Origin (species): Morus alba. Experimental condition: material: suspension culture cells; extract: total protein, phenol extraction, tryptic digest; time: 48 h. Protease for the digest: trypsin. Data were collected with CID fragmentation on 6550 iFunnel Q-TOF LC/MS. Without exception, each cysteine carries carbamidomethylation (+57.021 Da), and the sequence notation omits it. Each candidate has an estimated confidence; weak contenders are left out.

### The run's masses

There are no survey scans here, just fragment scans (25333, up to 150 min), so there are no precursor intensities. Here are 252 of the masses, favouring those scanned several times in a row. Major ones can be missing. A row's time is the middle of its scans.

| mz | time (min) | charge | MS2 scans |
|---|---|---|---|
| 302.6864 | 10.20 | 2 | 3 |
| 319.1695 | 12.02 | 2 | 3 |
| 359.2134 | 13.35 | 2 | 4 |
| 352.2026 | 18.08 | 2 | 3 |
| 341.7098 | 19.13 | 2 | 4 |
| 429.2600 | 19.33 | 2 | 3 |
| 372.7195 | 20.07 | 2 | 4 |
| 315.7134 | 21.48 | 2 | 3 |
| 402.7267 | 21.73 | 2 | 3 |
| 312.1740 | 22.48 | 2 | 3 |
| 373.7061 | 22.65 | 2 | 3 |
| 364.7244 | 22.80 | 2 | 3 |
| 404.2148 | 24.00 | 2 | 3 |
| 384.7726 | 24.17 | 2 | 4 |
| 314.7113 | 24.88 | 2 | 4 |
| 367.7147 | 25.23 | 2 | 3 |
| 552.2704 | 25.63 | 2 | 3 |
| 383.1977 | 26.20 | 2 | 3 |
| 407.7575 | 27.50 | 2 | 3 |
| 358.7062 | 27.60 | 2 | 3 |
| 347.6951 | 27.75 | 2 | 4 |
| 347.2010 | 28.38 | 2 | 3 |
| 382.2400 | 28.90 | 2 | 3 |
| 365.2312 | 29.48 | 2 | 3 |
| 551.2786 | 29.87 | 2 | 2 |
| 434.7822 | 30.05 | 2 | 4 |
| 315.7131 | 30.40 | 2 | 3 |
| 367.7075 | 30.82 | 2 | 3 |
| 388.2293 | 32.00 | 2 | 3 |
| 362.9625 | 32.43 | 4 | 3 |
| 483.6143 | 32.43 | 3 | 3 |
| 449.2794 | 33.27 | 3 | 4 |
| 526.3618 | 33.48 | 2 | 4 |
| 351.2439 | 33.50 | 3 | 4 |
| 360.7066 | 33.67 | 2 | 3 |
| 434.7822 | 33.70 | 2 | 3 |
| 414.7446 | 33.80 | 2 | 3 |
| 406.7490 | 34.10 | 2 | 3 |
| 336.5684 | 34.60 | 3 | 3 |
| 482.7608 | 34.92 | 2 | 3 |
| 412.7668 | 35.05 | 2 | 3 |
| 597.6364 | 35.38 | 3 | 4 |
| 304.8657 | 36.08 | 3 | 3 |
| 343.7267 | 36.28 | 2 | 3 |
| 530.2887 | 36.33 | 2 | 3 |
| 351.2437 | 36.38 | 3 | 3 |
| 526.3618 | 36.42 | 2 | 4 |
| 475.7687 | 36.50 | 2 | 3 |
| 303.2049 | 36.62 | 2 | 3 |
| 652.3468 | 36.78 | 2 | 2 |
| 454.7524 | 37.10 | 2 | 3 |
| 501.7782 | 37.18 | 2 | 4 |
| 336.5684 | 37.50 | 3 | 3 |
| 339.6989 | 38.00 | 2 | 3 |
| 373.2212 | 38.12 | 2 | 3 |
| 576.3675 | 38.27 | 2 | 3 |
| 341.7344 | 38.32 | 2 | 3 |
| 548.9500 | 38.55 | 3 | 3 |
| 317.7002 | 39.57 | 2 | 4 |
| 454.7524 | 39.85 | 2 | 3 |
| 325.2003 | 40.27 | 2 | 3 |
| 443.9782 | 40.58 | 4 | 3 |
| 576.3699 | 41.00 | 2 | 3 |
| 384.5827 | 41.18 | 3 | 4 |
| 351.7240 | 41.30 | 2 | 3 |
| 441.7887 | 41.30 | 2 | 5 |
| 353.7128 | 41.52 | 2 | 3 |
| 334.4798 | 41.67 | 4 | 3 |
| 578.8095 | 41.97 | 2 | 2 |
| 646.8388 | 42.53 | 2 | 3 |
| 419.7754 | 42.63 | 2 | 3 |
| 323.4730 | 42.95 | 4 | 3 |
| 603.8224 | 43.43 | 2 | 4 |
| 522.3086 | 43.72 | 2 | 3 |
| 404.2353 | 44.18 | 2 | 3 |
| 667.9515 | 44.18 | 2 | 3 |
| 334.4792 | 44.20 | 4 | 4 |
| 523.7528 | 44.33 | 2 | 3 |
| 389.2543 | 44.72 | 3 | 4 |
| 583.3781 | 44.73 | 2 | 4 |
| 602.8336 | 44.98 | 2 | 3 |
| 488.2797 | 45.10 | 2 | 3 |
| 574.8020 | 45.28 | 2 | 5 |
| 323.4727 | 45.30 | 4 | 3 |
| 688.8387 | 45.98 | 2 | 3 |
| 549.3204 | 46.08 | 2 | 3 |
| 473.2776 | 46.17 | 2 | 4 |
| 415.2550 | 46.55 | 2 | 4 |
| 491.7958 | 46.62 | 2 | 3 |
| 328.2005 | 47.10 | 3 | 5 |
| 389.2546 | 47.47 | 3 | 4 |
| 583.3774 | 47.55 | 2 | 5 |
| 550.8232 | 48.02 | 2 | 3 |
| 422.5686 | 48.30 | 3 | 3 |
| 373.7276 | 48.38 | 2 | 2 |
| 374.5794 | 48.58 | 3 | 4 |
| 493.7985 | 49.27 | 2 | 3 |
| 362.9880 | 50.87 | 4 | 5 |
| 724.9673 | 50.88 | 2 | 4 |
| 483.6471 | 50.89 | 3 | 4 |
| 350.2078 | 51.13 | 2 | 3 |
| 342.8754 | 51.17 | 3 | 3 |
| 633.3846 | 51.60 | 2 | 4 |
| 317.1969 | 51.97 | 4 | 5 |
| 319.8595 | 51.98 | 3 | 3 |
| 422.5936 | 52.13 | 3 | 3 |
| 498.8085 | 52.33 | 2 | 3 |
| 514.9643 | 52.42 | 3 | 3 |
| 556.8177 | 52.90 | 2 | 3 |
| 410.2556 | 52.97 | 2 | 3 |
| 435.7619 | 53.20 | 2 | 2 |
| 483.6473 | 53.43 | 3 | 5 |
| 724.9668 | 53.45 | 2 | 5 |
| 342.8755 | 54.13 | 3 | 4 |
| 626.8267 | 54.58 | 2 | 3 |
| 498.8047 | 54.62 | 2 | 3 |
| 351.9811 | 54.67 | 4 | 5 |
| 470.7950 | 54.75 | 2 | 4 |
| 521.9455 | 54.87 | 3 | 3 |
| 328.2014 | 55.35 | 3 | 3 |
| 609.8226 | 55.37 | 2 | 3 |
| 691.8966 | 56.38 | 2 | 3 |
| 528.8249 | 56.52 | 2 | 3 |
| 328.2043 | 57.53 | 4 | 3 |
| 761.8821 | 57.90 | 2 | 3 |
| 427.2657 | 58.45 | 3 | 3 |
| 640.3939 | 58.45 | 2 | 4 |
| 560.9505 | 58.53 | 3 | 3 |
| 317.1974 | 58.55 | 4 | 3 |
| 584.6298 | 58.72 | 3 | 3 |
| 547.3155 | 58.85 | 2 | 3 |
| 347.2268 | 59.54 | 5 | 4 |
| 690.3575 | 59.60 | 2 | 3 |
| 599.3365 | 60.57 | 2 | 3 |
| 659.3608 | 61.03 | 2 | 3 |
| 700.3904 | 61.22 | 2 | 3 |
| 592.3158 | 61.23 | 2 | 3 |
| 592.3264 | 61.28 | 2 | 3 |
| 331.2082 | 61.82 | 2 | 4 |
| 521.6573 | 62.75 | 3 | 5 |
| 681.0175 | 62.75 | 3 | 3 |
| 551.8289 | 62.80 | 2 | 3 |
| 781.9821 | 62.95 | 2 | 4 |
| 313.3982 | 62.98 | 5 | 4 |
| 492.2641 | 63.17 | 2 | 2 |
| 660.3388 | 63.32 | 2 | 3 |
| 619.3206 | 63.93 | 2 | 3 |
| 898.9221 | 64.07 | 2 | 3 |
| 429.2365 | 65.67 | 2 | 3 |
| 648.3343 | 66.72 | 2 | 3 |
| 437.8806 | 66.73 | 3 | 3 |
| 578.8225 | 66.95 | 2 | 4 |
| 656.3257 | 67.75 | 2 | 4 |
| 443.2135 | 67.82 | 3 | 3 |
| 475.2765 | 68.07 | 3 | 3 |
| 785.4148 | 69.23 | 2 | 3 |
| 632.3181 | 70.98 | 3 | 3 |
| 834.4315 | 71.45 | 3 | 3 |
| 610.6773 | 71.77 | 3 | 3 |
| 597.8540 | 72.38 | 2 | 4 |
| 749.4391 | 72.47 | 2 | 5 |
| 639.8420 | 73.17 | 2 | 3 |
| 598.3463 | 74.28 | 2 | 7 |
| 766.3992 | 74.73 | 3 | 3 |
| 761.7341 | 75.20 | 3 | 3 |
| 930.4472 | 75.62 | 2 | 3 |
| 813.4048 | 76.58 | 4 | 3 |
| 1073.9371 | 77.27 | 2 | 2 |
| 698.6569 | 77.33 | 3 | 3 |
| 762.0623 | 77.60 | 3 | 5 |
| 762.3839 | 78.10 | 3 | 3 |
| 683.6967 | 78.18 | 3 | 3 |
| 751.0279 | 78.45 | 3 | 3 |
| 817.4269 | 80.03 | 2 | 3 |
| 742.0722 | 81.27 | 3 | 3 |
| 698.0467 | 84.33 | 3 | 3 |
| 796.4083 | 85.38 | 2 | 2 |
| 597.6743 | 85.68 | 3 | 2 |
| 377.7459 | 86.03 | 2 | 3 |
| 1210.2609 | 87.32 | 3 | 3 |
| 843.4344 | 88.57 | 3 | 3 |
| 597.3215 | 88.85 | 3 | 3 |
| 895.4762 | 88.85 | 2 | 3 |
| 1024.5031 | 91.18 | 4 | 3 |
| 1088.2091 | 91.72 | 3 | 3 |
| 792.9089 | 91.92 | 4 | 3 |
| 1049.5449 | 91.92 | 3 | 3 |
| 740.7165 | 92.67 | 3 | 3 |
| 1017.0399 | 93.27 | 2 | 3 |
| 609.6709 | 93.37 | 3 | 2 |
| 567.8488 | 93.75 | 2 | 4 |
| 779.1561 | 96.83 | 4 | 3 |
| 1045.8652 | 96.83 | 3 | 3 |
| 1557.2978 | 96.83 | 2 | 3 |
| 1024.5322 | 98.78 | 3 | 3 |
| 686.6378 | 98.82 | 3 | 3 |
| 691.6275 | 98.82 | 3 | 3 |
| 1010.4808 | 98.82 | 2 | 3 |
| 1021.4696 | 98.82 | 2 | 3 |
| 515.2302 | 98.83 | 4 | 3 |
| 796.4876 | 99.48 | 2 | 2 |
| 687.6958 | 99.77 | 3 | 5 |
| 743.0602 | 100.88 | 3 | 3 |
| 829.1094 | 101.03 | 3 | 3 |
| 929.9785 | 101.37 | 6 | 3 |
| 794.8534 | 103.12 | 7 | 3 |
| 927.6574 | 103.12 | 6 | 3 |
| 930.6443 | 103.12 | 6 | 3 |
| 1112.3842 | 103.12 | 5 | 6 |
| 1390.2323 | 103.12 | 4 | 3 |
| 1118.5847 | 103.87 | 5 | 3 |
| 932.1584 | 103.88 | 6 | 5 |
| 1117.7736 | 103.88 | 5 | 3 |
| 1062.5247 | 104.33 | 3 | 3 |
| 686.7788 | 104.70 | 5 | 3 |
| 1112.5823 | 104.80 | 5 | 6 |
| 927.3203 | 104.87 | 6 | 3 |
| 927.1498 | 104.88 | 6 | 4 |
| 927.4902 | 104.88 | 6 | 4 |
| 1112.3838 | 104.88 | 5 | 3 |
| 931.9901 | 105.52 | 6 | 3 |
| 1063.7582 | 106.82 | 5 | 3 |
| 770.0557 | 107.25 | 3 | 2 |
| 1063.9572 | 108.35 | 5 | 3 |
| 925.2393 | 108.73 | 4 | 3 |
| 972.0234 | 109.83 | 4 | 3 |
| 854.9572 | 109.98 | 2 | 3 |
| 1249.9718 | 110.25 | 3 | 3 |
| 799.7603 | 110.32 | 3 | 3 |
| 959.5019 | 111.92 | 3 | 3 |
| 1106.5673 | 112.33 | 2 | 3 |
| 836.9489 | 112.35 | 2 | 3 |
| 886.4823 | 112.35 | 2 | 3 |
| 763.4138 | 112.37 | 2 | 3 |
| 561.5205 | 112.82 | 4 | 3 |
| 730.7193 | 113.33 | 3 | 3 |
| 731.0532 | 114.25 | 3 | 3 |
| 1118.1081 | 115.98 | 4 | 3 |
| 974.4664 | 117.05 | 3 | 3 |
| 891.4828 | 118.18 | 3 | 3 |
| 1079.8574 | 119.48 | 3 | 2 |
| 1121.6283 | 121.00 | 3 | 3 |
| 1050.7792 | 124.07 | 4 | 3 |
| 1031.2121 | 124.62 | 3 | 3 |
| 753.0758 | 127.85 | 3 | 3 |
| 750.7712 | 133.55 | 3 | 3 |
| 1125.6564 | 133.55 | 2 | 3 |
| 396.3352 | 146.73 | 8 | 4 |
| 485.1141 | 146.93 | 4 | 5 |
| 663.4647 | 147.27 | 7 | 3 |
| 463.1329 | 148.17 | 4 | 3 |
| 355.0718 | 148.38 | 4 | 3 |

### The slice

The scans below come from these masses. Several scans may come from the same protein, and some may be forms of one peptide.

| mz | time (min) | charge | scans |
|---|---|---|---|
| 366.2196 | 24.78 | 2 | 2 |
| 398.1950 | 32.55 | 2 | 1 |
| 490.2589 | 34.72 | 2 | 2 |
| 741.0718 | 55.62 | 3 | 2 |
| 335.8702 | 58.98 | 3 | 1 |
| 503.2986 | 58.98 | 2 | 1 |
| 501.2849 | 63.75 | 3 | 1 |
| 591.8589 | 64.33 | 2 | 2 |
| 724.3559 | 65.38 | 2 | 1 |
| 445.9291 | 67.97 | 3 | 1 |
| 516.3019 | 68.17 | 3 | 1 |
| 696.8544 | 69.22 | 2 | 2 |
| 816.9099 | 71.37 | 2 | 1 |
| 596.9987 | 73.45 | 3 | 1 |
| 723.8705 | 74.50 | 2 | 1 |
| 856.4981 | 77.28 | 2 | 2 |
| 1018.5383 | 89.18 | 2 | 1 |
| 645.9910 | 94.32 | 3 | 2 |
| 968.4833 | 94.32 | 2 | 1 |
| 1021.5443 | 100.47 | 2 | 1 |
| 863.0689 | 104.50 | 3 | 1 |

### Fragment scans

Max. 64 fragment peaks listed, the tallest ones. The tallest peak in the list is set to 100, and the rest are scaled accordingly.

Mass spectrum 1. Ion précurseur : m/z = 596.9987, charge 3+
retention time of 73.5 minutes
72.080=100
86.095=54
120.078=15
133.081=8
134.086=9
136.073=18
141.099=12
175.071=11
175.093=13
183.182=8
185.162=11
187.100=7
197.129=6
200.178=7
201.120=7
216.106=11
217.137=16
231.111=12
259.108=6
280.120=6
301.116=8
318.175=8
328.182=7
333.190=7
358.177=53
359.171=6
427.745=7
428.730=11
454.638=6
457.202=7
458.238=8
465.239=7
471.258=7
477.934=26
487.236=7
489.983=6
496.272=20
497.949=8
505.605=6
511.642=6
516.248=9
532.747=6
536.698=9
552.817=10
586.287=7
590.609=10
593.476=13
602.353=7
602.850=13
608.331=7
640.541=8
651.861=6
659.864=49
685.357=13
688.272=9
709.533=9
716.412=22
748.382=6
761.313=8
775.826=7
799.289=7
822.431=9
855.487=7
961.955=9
Annotated peaks: 427.745 y8^2, 496.272 y9^2 +H, 552.817 y10^2 +L, 602.353 y11^2 +V, 659.864 y12^2 +D, 716.412 y13^2 +I, 259.108 b2 +(pyro)-QF, 358.177 b3 +V, 471.258 b4 +I, 586.287 b5 +D, 685.357 b6 +V, 231.111 a2, 72.080 V immonium, 86.095 L/I immonium, 120.078 F immonium
Leading candidate: (pyro)-QFVIDVLHPGRPNVSK
Est. probability: 90%

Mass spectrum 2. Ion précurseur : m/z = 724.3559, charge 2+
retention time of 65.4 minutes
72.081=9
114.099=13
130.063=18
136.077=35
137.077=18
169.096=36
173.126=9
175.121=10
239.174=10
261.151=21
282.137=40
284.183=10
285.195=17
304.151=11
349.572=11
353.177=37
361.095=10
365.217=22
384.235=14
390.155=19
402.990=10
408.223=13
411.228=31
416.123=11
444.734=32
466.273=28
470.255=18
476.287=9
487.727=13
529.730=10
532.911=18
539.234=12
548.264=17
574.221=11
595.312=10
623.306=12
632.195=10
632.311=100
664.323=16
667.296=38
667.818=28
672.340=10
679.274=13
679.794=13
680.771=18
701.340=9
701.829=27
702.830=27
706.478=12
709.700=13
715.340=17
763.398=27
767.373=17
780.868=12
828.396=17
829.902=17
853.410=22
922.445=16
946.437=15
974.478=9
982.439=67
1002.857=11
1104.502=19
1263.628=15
Annotated peaks: 175.121 y1 +R, 539.234 y4 +CFG, 667.296 y5 +Q, 853.410 y7 +SV, 982.439 y8 +E, 548.264 y9^2 +I, 1263.628 y11 +PA, 632.311 y11^2, 667.818 y12^2 +A, 353.177 b4, 466.273 b5 +I, 595.312 b6 +E, 623.306 y11-H2O^2, 664.323 b7-H2O, 763.398 b8-H2O, 715.340 prec-H2O^2, 72.081 V immonium
Leading candidate: (ac)-AAPAIESVQCFGR
Est. probability: 99%

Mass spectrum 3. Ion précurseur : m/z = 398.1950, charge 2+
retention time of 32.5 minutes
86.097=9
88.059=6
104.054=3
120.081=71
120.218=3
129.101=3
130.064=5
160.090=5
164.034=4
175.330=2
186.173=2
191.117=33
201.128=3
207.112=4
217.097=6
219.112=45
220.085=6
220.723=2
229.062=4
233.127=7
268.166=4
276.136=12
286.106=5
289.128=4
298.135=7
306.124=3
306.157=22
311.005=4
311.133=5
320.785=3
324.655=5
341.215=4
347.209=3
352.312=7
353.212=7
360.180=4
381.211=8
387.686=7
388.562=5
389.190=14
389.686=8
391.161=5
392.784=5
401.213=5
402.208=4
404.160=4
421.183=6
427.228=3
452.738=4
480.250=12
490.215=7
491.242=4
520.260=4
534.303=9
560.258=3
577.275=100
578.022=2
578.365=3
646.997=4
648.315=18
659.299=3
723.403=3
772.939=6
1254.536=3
Annotated peaks: 306.157 y2 +MR, 421.183 y3 +D, 520.260 y4 +V, 577.275 y5 +G, 648.315 y6 +A, 324.655 y6^2, 219.112 b2 +FA, 276.136 b3 +G, 289.128 y2-NH3, 404.160 y3-NH3, 560.258 y5-NH3, 191.117 a2, 389.190 prec-H2O^2, 389.686 prec-NH3^2, 104.054 M immonium, 120.081 F immonium
Leading candidate: FAGVDMR
Est. probability: 98%

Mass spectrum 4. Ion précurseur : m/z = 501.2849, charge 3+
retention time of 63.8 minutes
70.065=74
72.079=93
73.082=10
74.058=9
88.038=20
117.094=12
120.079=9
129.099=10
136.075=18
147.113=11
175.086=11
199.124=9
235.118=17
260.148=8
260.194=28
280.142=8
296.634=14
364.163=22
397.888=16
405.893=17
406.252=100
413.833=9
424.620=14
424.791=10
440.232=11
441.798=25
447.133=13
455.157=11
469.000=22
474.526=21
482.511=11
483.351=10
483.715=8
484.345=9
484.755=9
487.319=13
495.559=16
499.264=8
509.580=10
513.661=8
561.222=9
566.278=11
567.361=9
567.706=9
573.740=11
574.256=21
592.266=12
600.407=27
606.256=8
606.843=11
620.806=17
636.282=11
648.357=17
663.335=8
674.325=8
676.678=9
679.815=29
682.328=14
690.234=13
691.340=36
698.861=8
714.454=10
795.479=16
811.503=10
Annotated peaks: 147.113 y1 +K, 260.194 y2 +I, 487.319 y4 +QV, 600.407 y5 +L, 714.454 y6 +N, 811.503 y7 +P, 406.252 y7^2, 235.118 b2 +HP, 364.163 b3 +E, 592.266 b5 +ID, 296.634 b5^2, 691.340 b6 +V, 574.256 b5-H2O, 499.264 b9-H2O^2, 70.065 P immonium, 72.079 V immonium, 88.038 D immonium, 73.082 V immonium isotope
Leading candidate: HPEIDVPNLQVIK
Est. probability: 99%

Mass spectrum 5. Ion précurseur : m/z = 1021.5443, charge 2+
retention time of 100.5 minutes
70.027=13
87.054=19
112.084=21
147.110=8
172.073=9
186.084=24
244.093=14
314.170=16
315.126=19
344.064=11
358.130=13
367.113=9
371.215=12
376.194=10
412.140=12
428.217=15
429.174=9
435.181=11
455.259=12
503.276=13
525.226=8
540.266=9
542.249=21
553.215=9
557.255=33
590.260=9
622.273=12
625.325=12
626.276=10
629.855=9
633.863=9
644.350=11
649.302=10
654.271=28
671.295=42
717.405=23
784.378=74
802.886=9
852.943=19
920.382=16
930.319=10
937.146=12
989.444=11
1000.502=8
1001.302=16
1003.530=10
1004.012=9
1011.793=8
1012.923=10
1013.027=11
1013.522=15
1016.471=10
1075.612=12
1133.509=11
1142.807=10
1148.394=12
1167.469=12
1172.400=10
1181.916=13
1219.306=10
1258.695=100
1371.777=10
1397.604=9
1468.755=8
Annotated peaks: 147.110 y1 +K, 503.276 y4 +DQL, 717.405 y6 +TL, 1258.695 y11, 629.855 y11^2, 1371.777 y12 +L, 314.170 b3 +(fo)-TLA, 428.217 b4 +N, 557.255 b5 +E, 671.295 b6 +N, 784.378 b7 +L, 654.271 b6-NH3, 1013.027 prec-NH3^2, 315.126 internal ANE, 358.130 internal NEN, 87.054 N immonium, 1013.522 prec-NH3^2 isotope
Leading candidate: (fo)-TLANENLPSPFLTLDQLK
Est. probability: 40%

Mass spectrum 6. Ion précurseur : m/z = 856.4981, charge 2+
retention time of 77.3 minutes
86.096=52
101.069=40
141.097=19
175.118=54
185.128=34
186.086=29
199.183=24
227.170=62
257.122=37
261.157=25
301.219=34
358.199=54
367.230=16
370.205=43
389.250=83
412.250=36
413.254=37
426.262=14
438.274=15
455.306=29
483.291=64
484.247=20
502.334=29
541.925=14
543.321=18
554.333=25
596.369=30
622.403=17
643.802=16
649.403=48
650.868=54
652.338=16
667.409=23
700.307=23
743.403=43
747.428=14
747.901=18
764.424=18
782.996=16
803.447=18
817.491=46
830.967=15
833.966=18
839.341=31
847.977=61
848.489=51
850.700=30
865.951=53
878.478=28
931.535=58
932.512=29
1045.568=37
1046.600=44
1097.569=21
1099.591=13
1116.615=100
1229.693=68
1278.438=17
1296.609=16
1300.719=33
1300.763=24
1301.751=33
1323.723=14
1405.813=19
Annotated peaks: 175.118 y1 +R, 389.250 y3 +TL, 502.334 y4 +I, 649.403 y5 +F, 817.491 y7 +PA, 931.535 y8 +N, 1045.568 y9 +N, 1116.615 y10 +A, 1229.693 y11 +I, 1300.719 y12 +A, 650.868 y12^2, 743.403 y14^2 +GQ, 227.170 b2 +LI, 412.250 b4 +GQ, 483.291 b5 +A, 596.369 b6 +I, 667.409 b7 +A, 1323.723 b13, 1099.591 y10-NH3, 764.424 b8-NH3, 878.478 b9-NH3, 199.183 a2, 847.977 prec-NH3^2, 185.128 internal AI, 186.086 internal GQ, 257.122 internal GQA, 261.157 internal FI, 370.205 internal IGQA, 86.096 L/I immonium, 101.069 Q immonium
Leading candidate: LIGQAIANNPAFITLR
Est. probability: 99%

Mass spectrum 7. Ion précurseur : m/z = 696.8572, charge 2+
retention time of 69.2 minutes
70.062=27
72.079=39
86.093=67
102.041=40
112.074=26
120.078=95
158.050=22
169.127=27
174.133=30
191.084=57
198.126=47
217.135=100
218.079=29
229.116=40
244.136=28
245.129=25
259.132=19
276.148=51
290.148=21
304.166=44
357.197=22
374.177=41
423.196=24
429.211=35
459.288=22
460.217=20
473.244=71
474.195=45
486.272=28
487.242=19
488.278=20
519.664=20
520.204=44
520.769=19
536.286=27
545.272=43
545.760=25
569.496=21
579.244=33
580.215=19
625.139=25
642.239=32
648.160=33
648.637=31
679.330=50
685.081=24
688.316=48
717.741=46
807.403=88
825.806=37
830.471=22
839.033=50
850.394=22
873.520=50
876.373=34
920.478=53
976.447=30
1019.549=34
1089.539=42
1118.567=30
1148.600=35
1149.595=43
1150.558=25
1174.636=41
Annotated peaks: 304.166 y2 +ER, 679.330 y5 +EFV, 807.403 y7 +GA, 920.478 y8 +I, 1019.549 y9 +V, 1148.600 y10 +E, 245.129 b2 +IM, 374.177 b3 +E, 473.244 b4 +V, 217.135 a2, 72.079 V immonium, 120.078 F immonium, 1149.595 y10 isotope
Leading candidate: IMEVIGAEFVER
Est. probability: 90%

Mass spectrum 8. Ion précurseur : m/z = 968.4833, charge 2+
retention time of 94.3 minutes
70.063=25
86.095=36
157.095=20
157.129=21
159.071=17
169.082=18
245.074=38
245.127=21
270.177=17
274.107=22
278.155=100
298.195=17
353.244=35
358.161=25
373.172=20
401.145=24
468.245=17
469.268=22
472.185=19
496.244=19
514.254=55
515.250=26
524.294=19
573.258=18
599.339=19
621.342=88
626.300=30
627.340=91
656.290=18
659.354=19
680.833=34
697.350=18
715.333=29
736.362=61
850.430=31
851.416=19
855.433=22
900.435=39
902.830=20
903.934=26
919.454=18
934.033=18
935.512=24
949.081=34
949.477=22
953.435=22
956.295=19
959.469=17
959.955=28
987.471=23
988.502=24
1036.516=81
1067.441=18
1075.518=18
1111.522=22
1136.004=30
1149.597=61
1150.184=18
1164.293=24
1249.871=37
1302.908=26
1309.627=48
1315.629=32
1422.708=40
Annotated peaks: 278.155 y2 +MK, 524.294 y4 +FV, 621.342 y5 +P, 736.362 y6 +D, 949.477 y8 +VN, 1036.516 y9 +S, 1149.597 y10 +I, 1309.627 y11 +C, 1422.708 y12 +L, 157.095 b2 +GV, 514.254 b5 +DEL, 627.340 b6 +L, 900.435 b8 +CI, 987.471 b9 +S, 1315.629 b12 +VND, 496.244 b5-H2O, 599.339 a6, 959.469 prec-H2O^2, 959.955 prec-NH3^2, 245.127 internal PF, 358.161 internal DEL, 70.063 P immonium, 86.095 L/I immonium
Leading candidate: GVDELLCISVNDPFVMK
Est. probability: 99%

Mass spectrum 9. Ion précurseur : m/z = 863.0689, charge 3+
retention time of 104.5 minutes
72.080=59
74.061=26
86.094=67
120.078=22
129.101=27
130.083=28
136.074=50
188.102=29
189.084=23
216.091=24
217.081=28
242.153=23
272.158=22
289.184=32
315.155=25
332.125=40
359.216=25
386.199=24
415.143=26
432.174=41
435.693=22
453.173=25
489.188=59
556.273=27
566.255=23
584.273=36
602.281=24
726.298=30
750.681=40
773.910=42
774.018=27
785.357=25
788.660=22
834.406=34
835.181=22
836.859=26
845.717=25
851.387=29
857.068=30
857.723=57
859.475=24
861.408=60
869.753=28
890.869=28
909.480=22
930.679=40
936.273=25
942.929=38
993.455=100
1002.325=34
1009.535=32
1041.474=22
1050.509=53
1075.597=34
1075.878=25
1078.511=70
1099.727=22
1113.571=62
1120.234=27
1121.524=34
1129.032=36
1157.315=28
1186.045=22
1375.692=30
Annotated peaks: 74.061 y1^2 +K, 289.184 y3 +AA, 1113.571 y11, 1375.692 y13 +FD, 861.408 y16^2 +TNM, 942.929 y17^2 +Y, 993.455 y18^2 +T, 1078.511 y20^2 +GI, 1129.032 y21^2 +T, 1186.045 y22^2 +N, 217.081 b2 +DT, 432.174 b4 +NT, 489.188 b5 +G, 602.281 b6 +I, 129.101 y1-H2O, 272.158 y3-NH3, 1041.474 y19-NH3^2, 415.143 b4-NH3, 584.273 b6-H2O, 189.084 a2, 857.068 prec-H2O^3, 72.080 V immonium, 86.094 L/I immonium, 120.078 F immonium, 136.074 Y immonium
Leading candidate: DTNTGITYTNMFDAMLDAVHSAAK
Est. probability: 90%

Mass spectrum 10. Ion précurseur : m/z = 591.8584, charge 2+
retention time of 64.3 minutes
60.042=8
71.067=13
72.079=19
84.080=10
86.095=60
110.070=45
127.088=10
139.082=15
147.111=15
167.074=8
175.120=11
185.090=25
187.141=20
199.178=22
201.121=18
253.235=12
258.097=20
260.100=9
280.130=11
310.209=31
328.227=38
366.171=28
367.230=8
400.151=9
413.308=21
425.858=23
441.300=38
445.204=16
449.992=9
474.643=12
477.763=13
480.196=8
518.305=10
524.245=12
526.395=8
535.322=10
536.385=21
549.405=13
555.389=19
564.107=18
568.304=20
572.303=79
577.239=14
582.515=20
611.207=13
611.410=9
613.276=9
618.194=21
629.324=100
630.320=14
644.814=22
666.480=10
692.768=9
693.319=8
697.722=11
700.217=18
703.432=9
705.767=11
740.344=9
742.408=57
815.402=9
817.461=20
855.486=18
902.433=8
Annotated peaks: 147.111 y1 +K, 572.303 y6, 629.324 y7 +G, 742.408 y8 +L, 855.486 y9 +L, 535.322 y11^2 +TL, 328.227 b3 +LTL, 441.300 b4 +L, 611.410 b6 +LG, 310.209 b3-H2O, 536.385 b5-H2O, 187.141 a2, 413.308 a4, 185.090 internal PS, 84.080 K-NH3 immonium, 86.095 L/I immonium
Leading candidate: LTLLLGPPSSGK
Est. probability: 99%

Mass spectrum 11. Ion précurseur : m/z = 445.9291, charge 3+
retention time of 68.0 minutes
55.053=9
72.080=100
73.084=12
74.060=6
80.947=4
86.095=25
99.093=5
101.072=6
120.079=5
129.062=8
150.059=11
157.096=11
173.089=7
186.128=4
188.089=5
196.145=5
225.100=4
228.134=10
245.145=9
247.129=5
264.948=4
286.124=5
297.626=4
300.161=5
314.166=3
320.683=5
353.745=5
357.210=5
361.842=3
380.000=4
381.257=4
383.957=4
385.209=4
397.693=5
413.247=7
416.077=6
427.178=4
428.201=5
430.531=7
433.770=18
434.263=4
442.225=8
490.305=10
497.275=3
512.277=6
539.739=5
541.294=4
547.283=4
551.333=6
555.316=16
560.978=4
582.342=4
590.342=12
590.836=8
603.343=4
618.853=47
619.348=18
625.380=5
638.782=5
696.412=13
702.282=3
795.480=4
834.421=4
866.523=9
Annotated peaks: 625.380 y5, 696.412 y6 +A, 795.480 y7 +V, 866.523 y8 +A, 433.770 y8^2, 490.305 y9^2 +I, 590.342 y11^2 +AE, 618.853 y12^2 +G, 157.096 b2 +VG, 228.134 b3 +A, 541.294 b6 +EIA, 385.209 internal AEIA, 72.080 V immonium, 86.095 L/I immonium, 73.084 V immonium isotope
Leading candidate: VGAEIAVALSHLR
Est. probability: 99%

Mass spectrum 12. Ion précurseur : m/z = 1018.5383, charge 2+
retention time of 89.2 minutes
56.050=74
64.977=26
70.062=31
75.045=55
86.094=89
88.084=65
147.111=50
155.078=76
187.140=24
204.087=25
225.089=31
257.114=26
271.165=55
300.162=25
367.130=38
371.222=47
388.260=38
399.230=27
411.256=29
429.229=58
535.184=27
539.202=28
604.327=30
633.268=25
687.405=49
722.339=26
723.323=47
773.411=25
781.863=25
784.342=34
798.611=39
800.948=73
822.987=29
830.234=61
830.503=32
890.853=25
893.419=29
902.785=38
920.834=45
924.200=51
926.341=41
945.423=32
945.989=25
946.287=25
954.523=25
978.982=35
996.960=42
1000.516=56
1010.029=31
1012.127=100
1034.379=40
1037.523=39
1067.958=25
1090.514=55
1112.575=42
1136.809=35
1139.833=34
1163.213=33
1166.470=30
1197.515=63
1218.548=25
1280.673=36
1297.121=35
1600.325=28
Annotated peaks: nothing assigned
Leading candidate: no peptide assigned

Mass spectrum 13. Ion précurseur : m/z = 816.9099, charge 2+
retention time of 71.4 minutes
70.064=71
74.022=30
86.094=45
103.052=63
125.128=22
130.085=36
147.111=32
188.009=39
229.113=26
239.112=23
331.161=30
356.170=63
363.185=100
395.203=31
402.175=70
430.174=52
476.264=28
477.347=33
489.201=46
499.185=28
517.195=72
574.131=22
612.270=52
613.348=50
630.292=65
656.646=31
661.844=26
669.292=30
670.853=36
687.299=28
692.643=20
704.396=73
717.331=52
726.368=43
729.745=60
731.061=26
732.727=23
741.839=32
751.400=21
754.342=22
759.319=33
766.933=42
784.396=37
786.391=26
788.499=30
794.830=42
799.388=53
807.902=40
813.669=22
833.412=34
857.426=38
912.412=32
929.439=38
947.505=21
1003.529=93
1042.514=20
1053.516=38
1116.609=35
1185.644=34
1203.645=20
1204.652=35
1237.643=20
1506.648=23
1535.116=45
Annotated peaks: 147.111 y1 +K, 363.185 y3 +SE, 476.264 y4 +L, 704.396 y6 +LD, 833.412 y7 +E, 1003.529 y9 +GL, 1116.609 y10 +L, 1203.645 y11 +S, 670.853 y12^2 +H, 430.174 b3 +(fo)-YTH, 517.195 b4 +S, 630.292 b5 +L, 687.299 b6 +G, 929.439 b8 +LE, 1042.514 b9 +L, 130.085 y1-NH3, 1185.644 y11-H2O, 661.844 y12-H2O^2, 499.185 b4-H2O, 612.270 b5-H2O, 669.292 b6-H2O, 402.175 a3, 807.902 prec-H2O^2, 239.112 internal TH, 395.203 internal HSLG, 86.094 L/I immonium
Leading candidate: (fo)-YTHSLGLELDLSEK
Est. probability: 75%
Other possibilities: YT(fo)HSLGLELDLSEK (10%)

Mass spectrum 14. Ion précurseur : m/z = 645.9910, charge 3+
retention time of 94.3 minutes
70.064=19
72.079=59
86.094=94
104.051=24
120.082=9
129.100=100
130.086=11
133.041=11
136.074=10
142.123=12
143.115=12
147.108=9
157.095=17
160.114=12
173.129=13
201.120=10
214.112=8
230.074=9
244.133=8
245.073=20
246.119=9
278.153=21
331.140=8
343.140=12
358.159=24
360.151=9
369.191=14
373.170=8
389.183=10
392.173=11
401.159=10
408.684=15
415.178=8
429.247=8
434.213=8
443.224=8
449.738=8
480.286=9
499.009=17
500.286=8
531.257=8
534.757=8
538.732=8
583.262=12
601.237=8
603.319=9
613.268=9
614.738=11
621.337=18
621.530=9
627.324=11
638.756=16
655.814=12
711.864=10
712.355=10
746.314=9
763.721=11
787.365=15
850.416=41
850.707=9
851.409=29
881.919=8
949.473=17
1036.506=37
Same neutral mass as scan 8, at another charge and at about the same time. Shared peaks include that scan's b2, y2, y5, y8 and y9.
Annotated peaks: 278.153 y2 +MK, 621.337 y5 +PFV, 850.416 y7 +ND, 949.473 y8 +V, 1036.506 y9 +S, 711.864 y12^2 +LCI, 157.095 b2 +GV, 401.159 b4 +DE, 627.324 b6 +LL, 787.365 b7 +C, 130.086 y1-NH3, 881.919 y15-NH3^2, 129.100 a2, 244.133 a3, 373.170 a4, 173.129 internal IS-CO, 201.120 internal IS, 230.074 internal ND, 245.073 internal DE, 358.159 internal DEL, 360.151 internal DPF, 500.286 internal LLCI, 70.064 P immonium, 72.079 V immonium, 86.094 L/I immonium, 104.051 M immonium, 120.082 F immonium, 133.041 C(cam) immonium
Leading candidate: GVDELLCISVNDPFVMK
Est. probability: 99%

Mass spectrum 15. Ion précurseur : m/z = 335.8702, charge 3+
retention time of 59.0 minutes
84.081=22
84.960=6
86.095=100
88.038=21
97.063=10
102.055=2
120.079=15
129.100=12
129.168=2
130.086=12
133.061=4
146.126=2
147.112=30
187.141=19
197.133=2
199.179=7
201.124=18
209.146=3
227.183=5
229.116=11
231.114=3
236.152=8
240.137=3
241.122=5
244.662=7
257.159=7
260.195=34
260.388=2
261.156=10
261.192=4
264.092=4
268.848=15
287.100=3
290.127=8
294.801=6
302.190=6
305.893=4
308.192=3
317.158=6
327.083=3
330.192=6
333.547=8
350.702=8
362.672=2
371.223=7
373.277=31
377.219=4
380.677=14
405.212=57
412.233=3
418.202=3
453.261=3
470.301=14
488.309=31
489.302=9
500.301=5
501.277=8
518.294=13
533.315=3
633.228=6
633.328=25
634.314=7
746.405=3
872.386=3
Annotated peaks: 147.112 y1 +K, 260.195 y2 +L, 373.277 y3 +I, 187.141 y3^2, 488.309 y4 +D, 244.662 y4^2, 405.212 b3 +KEF, 518.294 b4 +I, 633.328 b5 +D, 317.158 b5^2, 746.405 b6 +I, 129.100 y1-H2O, 130.086 y1-NH3, 470.301 y4-H2O, 240.137 b2-H2O, 241.122 b2-NH3, 501.277 b4-NH3, 377.219 a3, 330.192 prec-NH3^3, 201.124 internal ID-CO, 229.116 internal ID, 261.156 internal FI, 84.081 K-NH3 immonium, 86.095 L/I immonium, 88.038 D immonium, 102.055 E immonium, 120.079 F immonium
Leading candidate: KEFIDILK
Est. probability: 98%

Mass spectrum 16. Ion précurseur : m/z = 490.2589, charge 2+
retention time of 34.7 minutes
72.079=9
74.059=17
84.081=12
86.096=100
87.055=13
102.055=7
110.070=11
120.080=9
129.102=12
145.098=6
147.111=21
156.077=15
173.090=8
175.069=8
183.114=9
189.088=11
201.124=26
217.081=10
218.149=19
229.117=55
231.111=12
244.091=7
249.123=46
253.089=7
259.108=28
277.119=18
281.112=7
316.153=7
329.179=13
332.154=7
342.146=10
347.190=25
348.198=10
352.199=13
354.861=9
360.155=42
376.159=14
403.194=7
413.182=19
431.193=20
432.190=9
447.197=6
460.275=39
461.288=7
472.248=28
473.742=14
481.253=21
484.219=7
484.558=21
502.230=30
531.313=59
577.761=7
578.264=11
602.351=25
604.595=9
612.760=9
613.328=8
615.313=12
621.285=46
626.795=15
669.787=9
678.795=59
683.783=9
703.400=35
Annotated peaks: 147.111 y1 +K, 218.149 y2 +A, 347.190 y3 +E, 460.275 y4 +I, 531.313 y5 +A, 602.351 y6 +A, 703.400 y7 +T, 352.199 y7^2, 277.119 b2 +EF, 129.102 y1-H2O, 201.124 y2-NH3, 329.179 y3-H2O, 259.108 b2-H2O, 360.155 b3-H2O, 431.193 b4-H2O, 502.230 b5-H2O, 615.313 b6-H2O, 102.055 a1, 249.123 a2, 481.253 prec-H2O^2, 145.098 internal TA-CO, 173.090 internal TA, 74.059 T immonium, 84.081 K-NH3 immonium, 86.096 L/I immonium, 120.080 F immonium
Leading candidate: EFTAAIEAK
Est. probability: 99%

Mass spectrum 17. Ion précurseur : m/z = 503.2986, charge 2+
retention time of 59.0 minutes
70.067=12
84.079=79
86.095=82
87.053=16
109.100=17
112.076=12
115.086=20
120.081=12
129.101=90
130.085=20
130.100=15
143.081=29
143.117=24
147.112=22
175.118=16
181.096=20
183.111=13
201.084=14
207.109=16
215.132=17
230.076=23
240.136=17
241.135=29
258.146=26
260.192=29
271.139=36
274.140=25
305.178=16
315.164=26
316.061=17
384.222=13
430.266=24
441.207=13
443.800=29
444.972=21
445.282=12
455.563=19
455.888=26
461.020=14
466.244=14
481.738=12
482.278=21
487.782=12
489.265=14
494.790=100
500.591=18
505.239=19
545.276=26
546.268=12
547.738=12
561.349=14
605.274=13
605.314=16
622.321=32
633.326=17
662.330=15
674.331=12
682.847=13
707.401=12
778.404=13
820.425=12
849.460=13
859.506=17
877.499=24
The same neutral mass as scan 15, in a different charge state and at about the same time. Shared peaks include scan 15's b5, y1 and y2.
Annotated peaks: 147.112 y1 +K, 260.192 y2 +L, 877.499 y7, 258.146 b2 +KE, 633.326 b5 +FID, 859.506 b7 +IL, 129.101 y1-H2O, 130.085 y1-NH3, 240.136 b2-H2O, 494.790 prec-NH3^2, 86.095 L/I immonium, 120.081 F immonium
Leading candidate: KEFIDILK
Est. probability: 90%

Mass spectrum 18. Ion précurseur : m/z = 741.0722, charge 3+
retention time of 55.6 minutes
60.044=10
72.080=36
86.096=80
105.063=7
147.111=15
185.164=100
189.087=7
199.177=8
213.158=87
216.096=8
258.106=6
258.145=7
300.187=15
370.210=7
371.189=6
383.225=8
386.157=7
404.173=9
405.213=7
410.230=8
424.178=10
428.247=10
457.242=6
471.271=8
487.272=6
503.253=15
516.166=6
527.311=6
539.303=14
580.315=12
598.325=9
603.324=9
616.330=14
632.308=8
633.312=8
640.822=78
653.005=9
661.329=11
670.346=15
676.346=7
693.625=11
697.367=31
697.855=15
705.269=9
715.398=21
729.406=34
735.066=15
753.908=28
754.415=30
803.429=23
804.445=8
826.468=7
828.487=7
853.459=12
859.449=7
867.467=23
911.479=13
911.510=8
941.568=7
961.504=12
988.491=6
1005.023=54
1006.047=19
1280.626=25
Annotated peaks: 539.303 y5, 370.210 y7^2 +TV, 853.459 y8 +N, 1280.626 y12, 640.822 y12^2, 697.367 y13^2 +L, 753.908 y14^2 +I, 803.429 y15^2 +V, 867.467 y16^2 +Q, 961.504 y18^2 +TS, 1005.023 y19^2 +S, 670.346 y19^3, 213.158 b2 +LV, 300.187 b3 +S, 616.330 b6 +TSQ, 715.398 b7 +V, 828.487 b8 +I, 941.568 b9 +L, 632.308 y12-NH3^2, 383.225 b4-H2O, 598.325 b6-H2O, 185.164 a2, 735.066 prec-H2O^3, 189.087 internal ST, 216.096 internal SQ, 258.145 internal TVG, 428.247 internal SQVI, 60.044 S immonium, 72.080 V immonium, 86.096 L/I immonium, 754.415 y14^2 isotope
Leading candidate: LVSTSQVILPNSENTVGGHLR
Est. probability: 75%

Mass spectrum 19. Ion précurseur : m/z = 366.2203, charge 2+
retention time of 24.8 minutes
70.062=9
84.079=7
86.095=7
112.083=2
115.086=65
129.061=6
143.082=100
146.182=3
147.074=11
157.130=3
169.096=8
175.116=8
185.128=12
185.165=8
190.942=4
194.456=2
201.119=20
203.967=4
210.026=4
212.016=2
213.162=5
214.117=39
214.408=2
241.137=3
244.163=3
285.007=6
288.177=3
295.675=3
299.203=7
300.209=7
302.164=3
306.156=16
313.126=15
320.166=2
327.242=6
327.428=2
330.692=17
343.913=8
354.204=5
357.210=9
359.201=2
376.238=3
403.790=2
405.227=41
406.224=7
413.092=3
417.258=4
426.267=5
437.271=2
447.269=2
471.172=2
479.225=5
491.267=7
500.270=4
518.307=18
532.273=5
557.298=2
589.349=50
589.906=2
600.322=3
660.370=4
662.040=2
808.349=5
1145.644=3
Annotated peaks: 175.116 y1 +R, 306.156 y2 +M, 405.227 y3 +V, 518.307 y4 +I, 589.349 y5 +A, 660.370 y6 +A, 330.692 y6^2, 143.082 b2 +AA, 214.117 b3 +A, 426.267 b5 +IV, 557.298 b6 +M, 115.086 a2, 357.210 prec-H2O^2, 185.128 internal AI, 86.095 L/I immonium
Leading candidate: AAAIVMR
Est. probability: 90%

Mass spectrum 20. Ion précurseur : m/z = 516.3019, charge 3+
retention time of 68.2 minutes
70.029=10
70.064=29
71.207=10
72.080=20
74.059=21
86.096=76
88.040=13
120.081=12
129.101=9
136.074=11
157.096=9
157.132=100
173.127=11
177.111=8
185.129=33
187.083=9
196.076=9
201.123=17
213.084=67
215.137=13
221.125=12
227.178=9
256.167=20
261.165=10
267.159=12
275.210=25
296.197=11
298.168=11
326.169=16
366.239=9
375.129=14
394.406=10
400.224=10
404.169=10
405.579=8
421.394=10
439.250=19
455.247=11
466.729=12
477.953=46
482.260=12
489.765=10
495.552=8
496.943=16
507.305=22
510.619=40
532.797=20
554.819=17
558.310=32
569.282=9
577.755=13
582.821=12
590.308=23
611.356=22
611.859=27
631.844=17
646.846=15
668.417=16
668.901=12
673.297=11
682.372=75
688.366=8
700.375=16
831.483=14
Annotated peaks: nothing assigned
Leading candidate: not identified

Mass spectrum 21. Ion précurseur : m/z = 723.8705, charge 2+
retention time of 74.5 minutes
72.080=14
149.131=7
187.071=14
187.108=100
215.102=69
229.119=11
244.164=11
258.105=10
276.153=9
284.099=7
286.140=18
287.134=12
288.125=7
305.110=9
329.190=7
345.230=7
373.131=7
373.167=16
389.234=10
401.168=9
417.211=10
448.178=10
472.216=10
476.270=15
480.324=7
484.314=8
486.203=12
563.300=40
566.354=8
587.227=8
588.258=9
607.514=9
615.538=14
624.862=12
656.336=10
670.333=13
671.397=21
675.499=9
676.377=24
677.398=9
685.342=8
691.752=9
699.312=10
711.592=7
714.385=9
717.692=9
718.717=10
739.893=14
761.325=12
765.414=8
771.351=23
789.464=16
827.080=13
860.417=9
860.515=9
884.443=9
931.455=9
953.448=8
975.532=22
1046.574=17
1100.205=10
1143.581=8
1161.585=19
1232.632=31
Annotated peaks: 276.153 y2 +EK, 389.234 y3 +L, 476.270 y4 +S, 563.300 y5 +S, 676.377 y6 +I, 789.464 y7 +L, 860.515 y8 +A, 975.532 y9 +D, 1046.574 y10 +A, 1161.585 y11 +D, 1232.632 y12 +A, 215.102 b2 +DV, 286.140 b3 +A, 401.168 b4 +D, 587.227 b6 +AD, 771.351 b8 +AL, 884.443 b9 +I, 1143.581 y11-H2O, 953.448 b10-H2O, 187.108 a2, 187.071 internal AD, 72.080 V immonium
Leading candidate: DVADADALISSLEK
Est. probability: 99%

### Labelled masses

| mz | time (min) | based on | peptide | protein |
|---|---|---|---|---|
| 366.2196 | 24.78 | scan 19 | AAAIVMR | ABC transporter G family member 32 (W9RJB9) |
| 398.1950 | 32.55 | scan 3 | FAGVDMR | 40S ribosomal protein S16 (W9S673) |
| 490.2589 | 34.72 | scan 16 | EFTAAIEAK | Prohibitin (W9R5K3) |
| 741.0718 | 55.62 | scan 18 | LVSTSQVILPNSENTVGGHLR (uncertain) | - |
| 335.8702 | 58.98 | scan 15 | KEFIDILK | Glutathione S-transferase (W9RU43) |
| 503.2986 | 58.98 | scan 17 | KEFIDILK | Glutathione S-transferase (W9RU43) |
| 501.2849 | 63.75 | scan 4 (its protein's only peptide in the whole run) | HPEIDVPNLQVIK | Plectin/eS10 N-terminal domain-containing protein (W9S2X4) (rests on one peptide) |
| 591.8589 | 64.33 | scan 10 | LTLLLGPPSSGK | ABC transporter G family member 32 (W9RJB9) |
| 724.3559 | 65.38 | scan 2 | (ac)-AAPAIESVQCFGR | 40S ribosomal protein S16 (W9S673) |
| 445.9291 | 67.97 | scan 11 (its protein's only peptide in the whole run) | VGAEIAVALSHLR | Pseudouridine-5'-phosphate glycosidase (W9SEU4) (rests on one peptide) |
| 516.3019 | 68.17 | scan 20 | unknown | - |
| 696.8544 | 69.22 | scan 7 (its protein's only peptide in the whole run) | IMEVIGAEFVER | phenylalanine--tRNA ligase (W9R8W2) (rests on one peptide) |
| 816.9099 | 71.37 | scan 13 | (fo)-YTHSLGLELDLSEK (site uncertain) | Glutaredoxin-dependent peroxiredoxin (W9SEV0) |
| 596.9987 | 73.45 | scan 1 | (pyro)-QFVIDVLHPGRPNVSK | 40S ribosomal protein S24 (W9QSW1) |
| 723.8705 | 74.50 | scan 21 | DVADADALISSLEK | monodehydroascorbate reductase (NADH) (W9QH91) |
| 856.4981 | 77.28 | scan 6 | LIGQAIANNPAFITLR | Prohibitin (W9R5K3) |
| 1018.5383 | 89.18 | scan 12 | unknown | - |
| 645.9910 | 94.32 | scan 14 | GVDELLCISVNDPFVMK | Glutaredoxin-dependent peroxiredoxin (W9SEV0) |
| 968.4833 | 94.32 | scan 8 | GVDELLCISVNDPFVMK | Glutaredoxin-dependent peroxiredoxin (W9SEV0) |
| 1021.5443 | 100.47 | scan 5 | (fo)-TLANENLPSPFLTLDQLK (only a guess) | Peroxidase (W9SE23), if the peptide is right |
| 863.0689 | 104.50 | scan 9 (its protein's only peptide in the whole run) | DTNTGITYTNMFDAMLDAVHSAAK | glucan endo-1,3-beta-D-glucosidase (W9QMR0) (rests on one peptide) |

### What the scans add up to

- Scans 2 and 3: 2 peptides of 40S ribosomal protein S16 (L484_027503, W9S673, Morus notabilis). These scans cover residues 2-14 and 62-68 of its 145 residues.
- Scans 6 and 16: 2 peptides of Prohibitin (L484_010535, W9R5K3, Morus notabilis). These scans cover residues 188-196 and 233-248 of its 288 residues.
- Scans 8, 13 and 14: 2 peptides of Glutaredoxin-dependent peroxiredoxin (L484_001936, W9SEV0, Morus notabilis). These scans cover residues 70-86 and 108-121 of its 162 residues.
- Scans 10 and 19: 2 peptides of ABC transporter G family member 32 (L484_025603, W9RJB9, Morus notabilis). These scans cover residues 163-174 and 1022-1028 of its 1438 residues.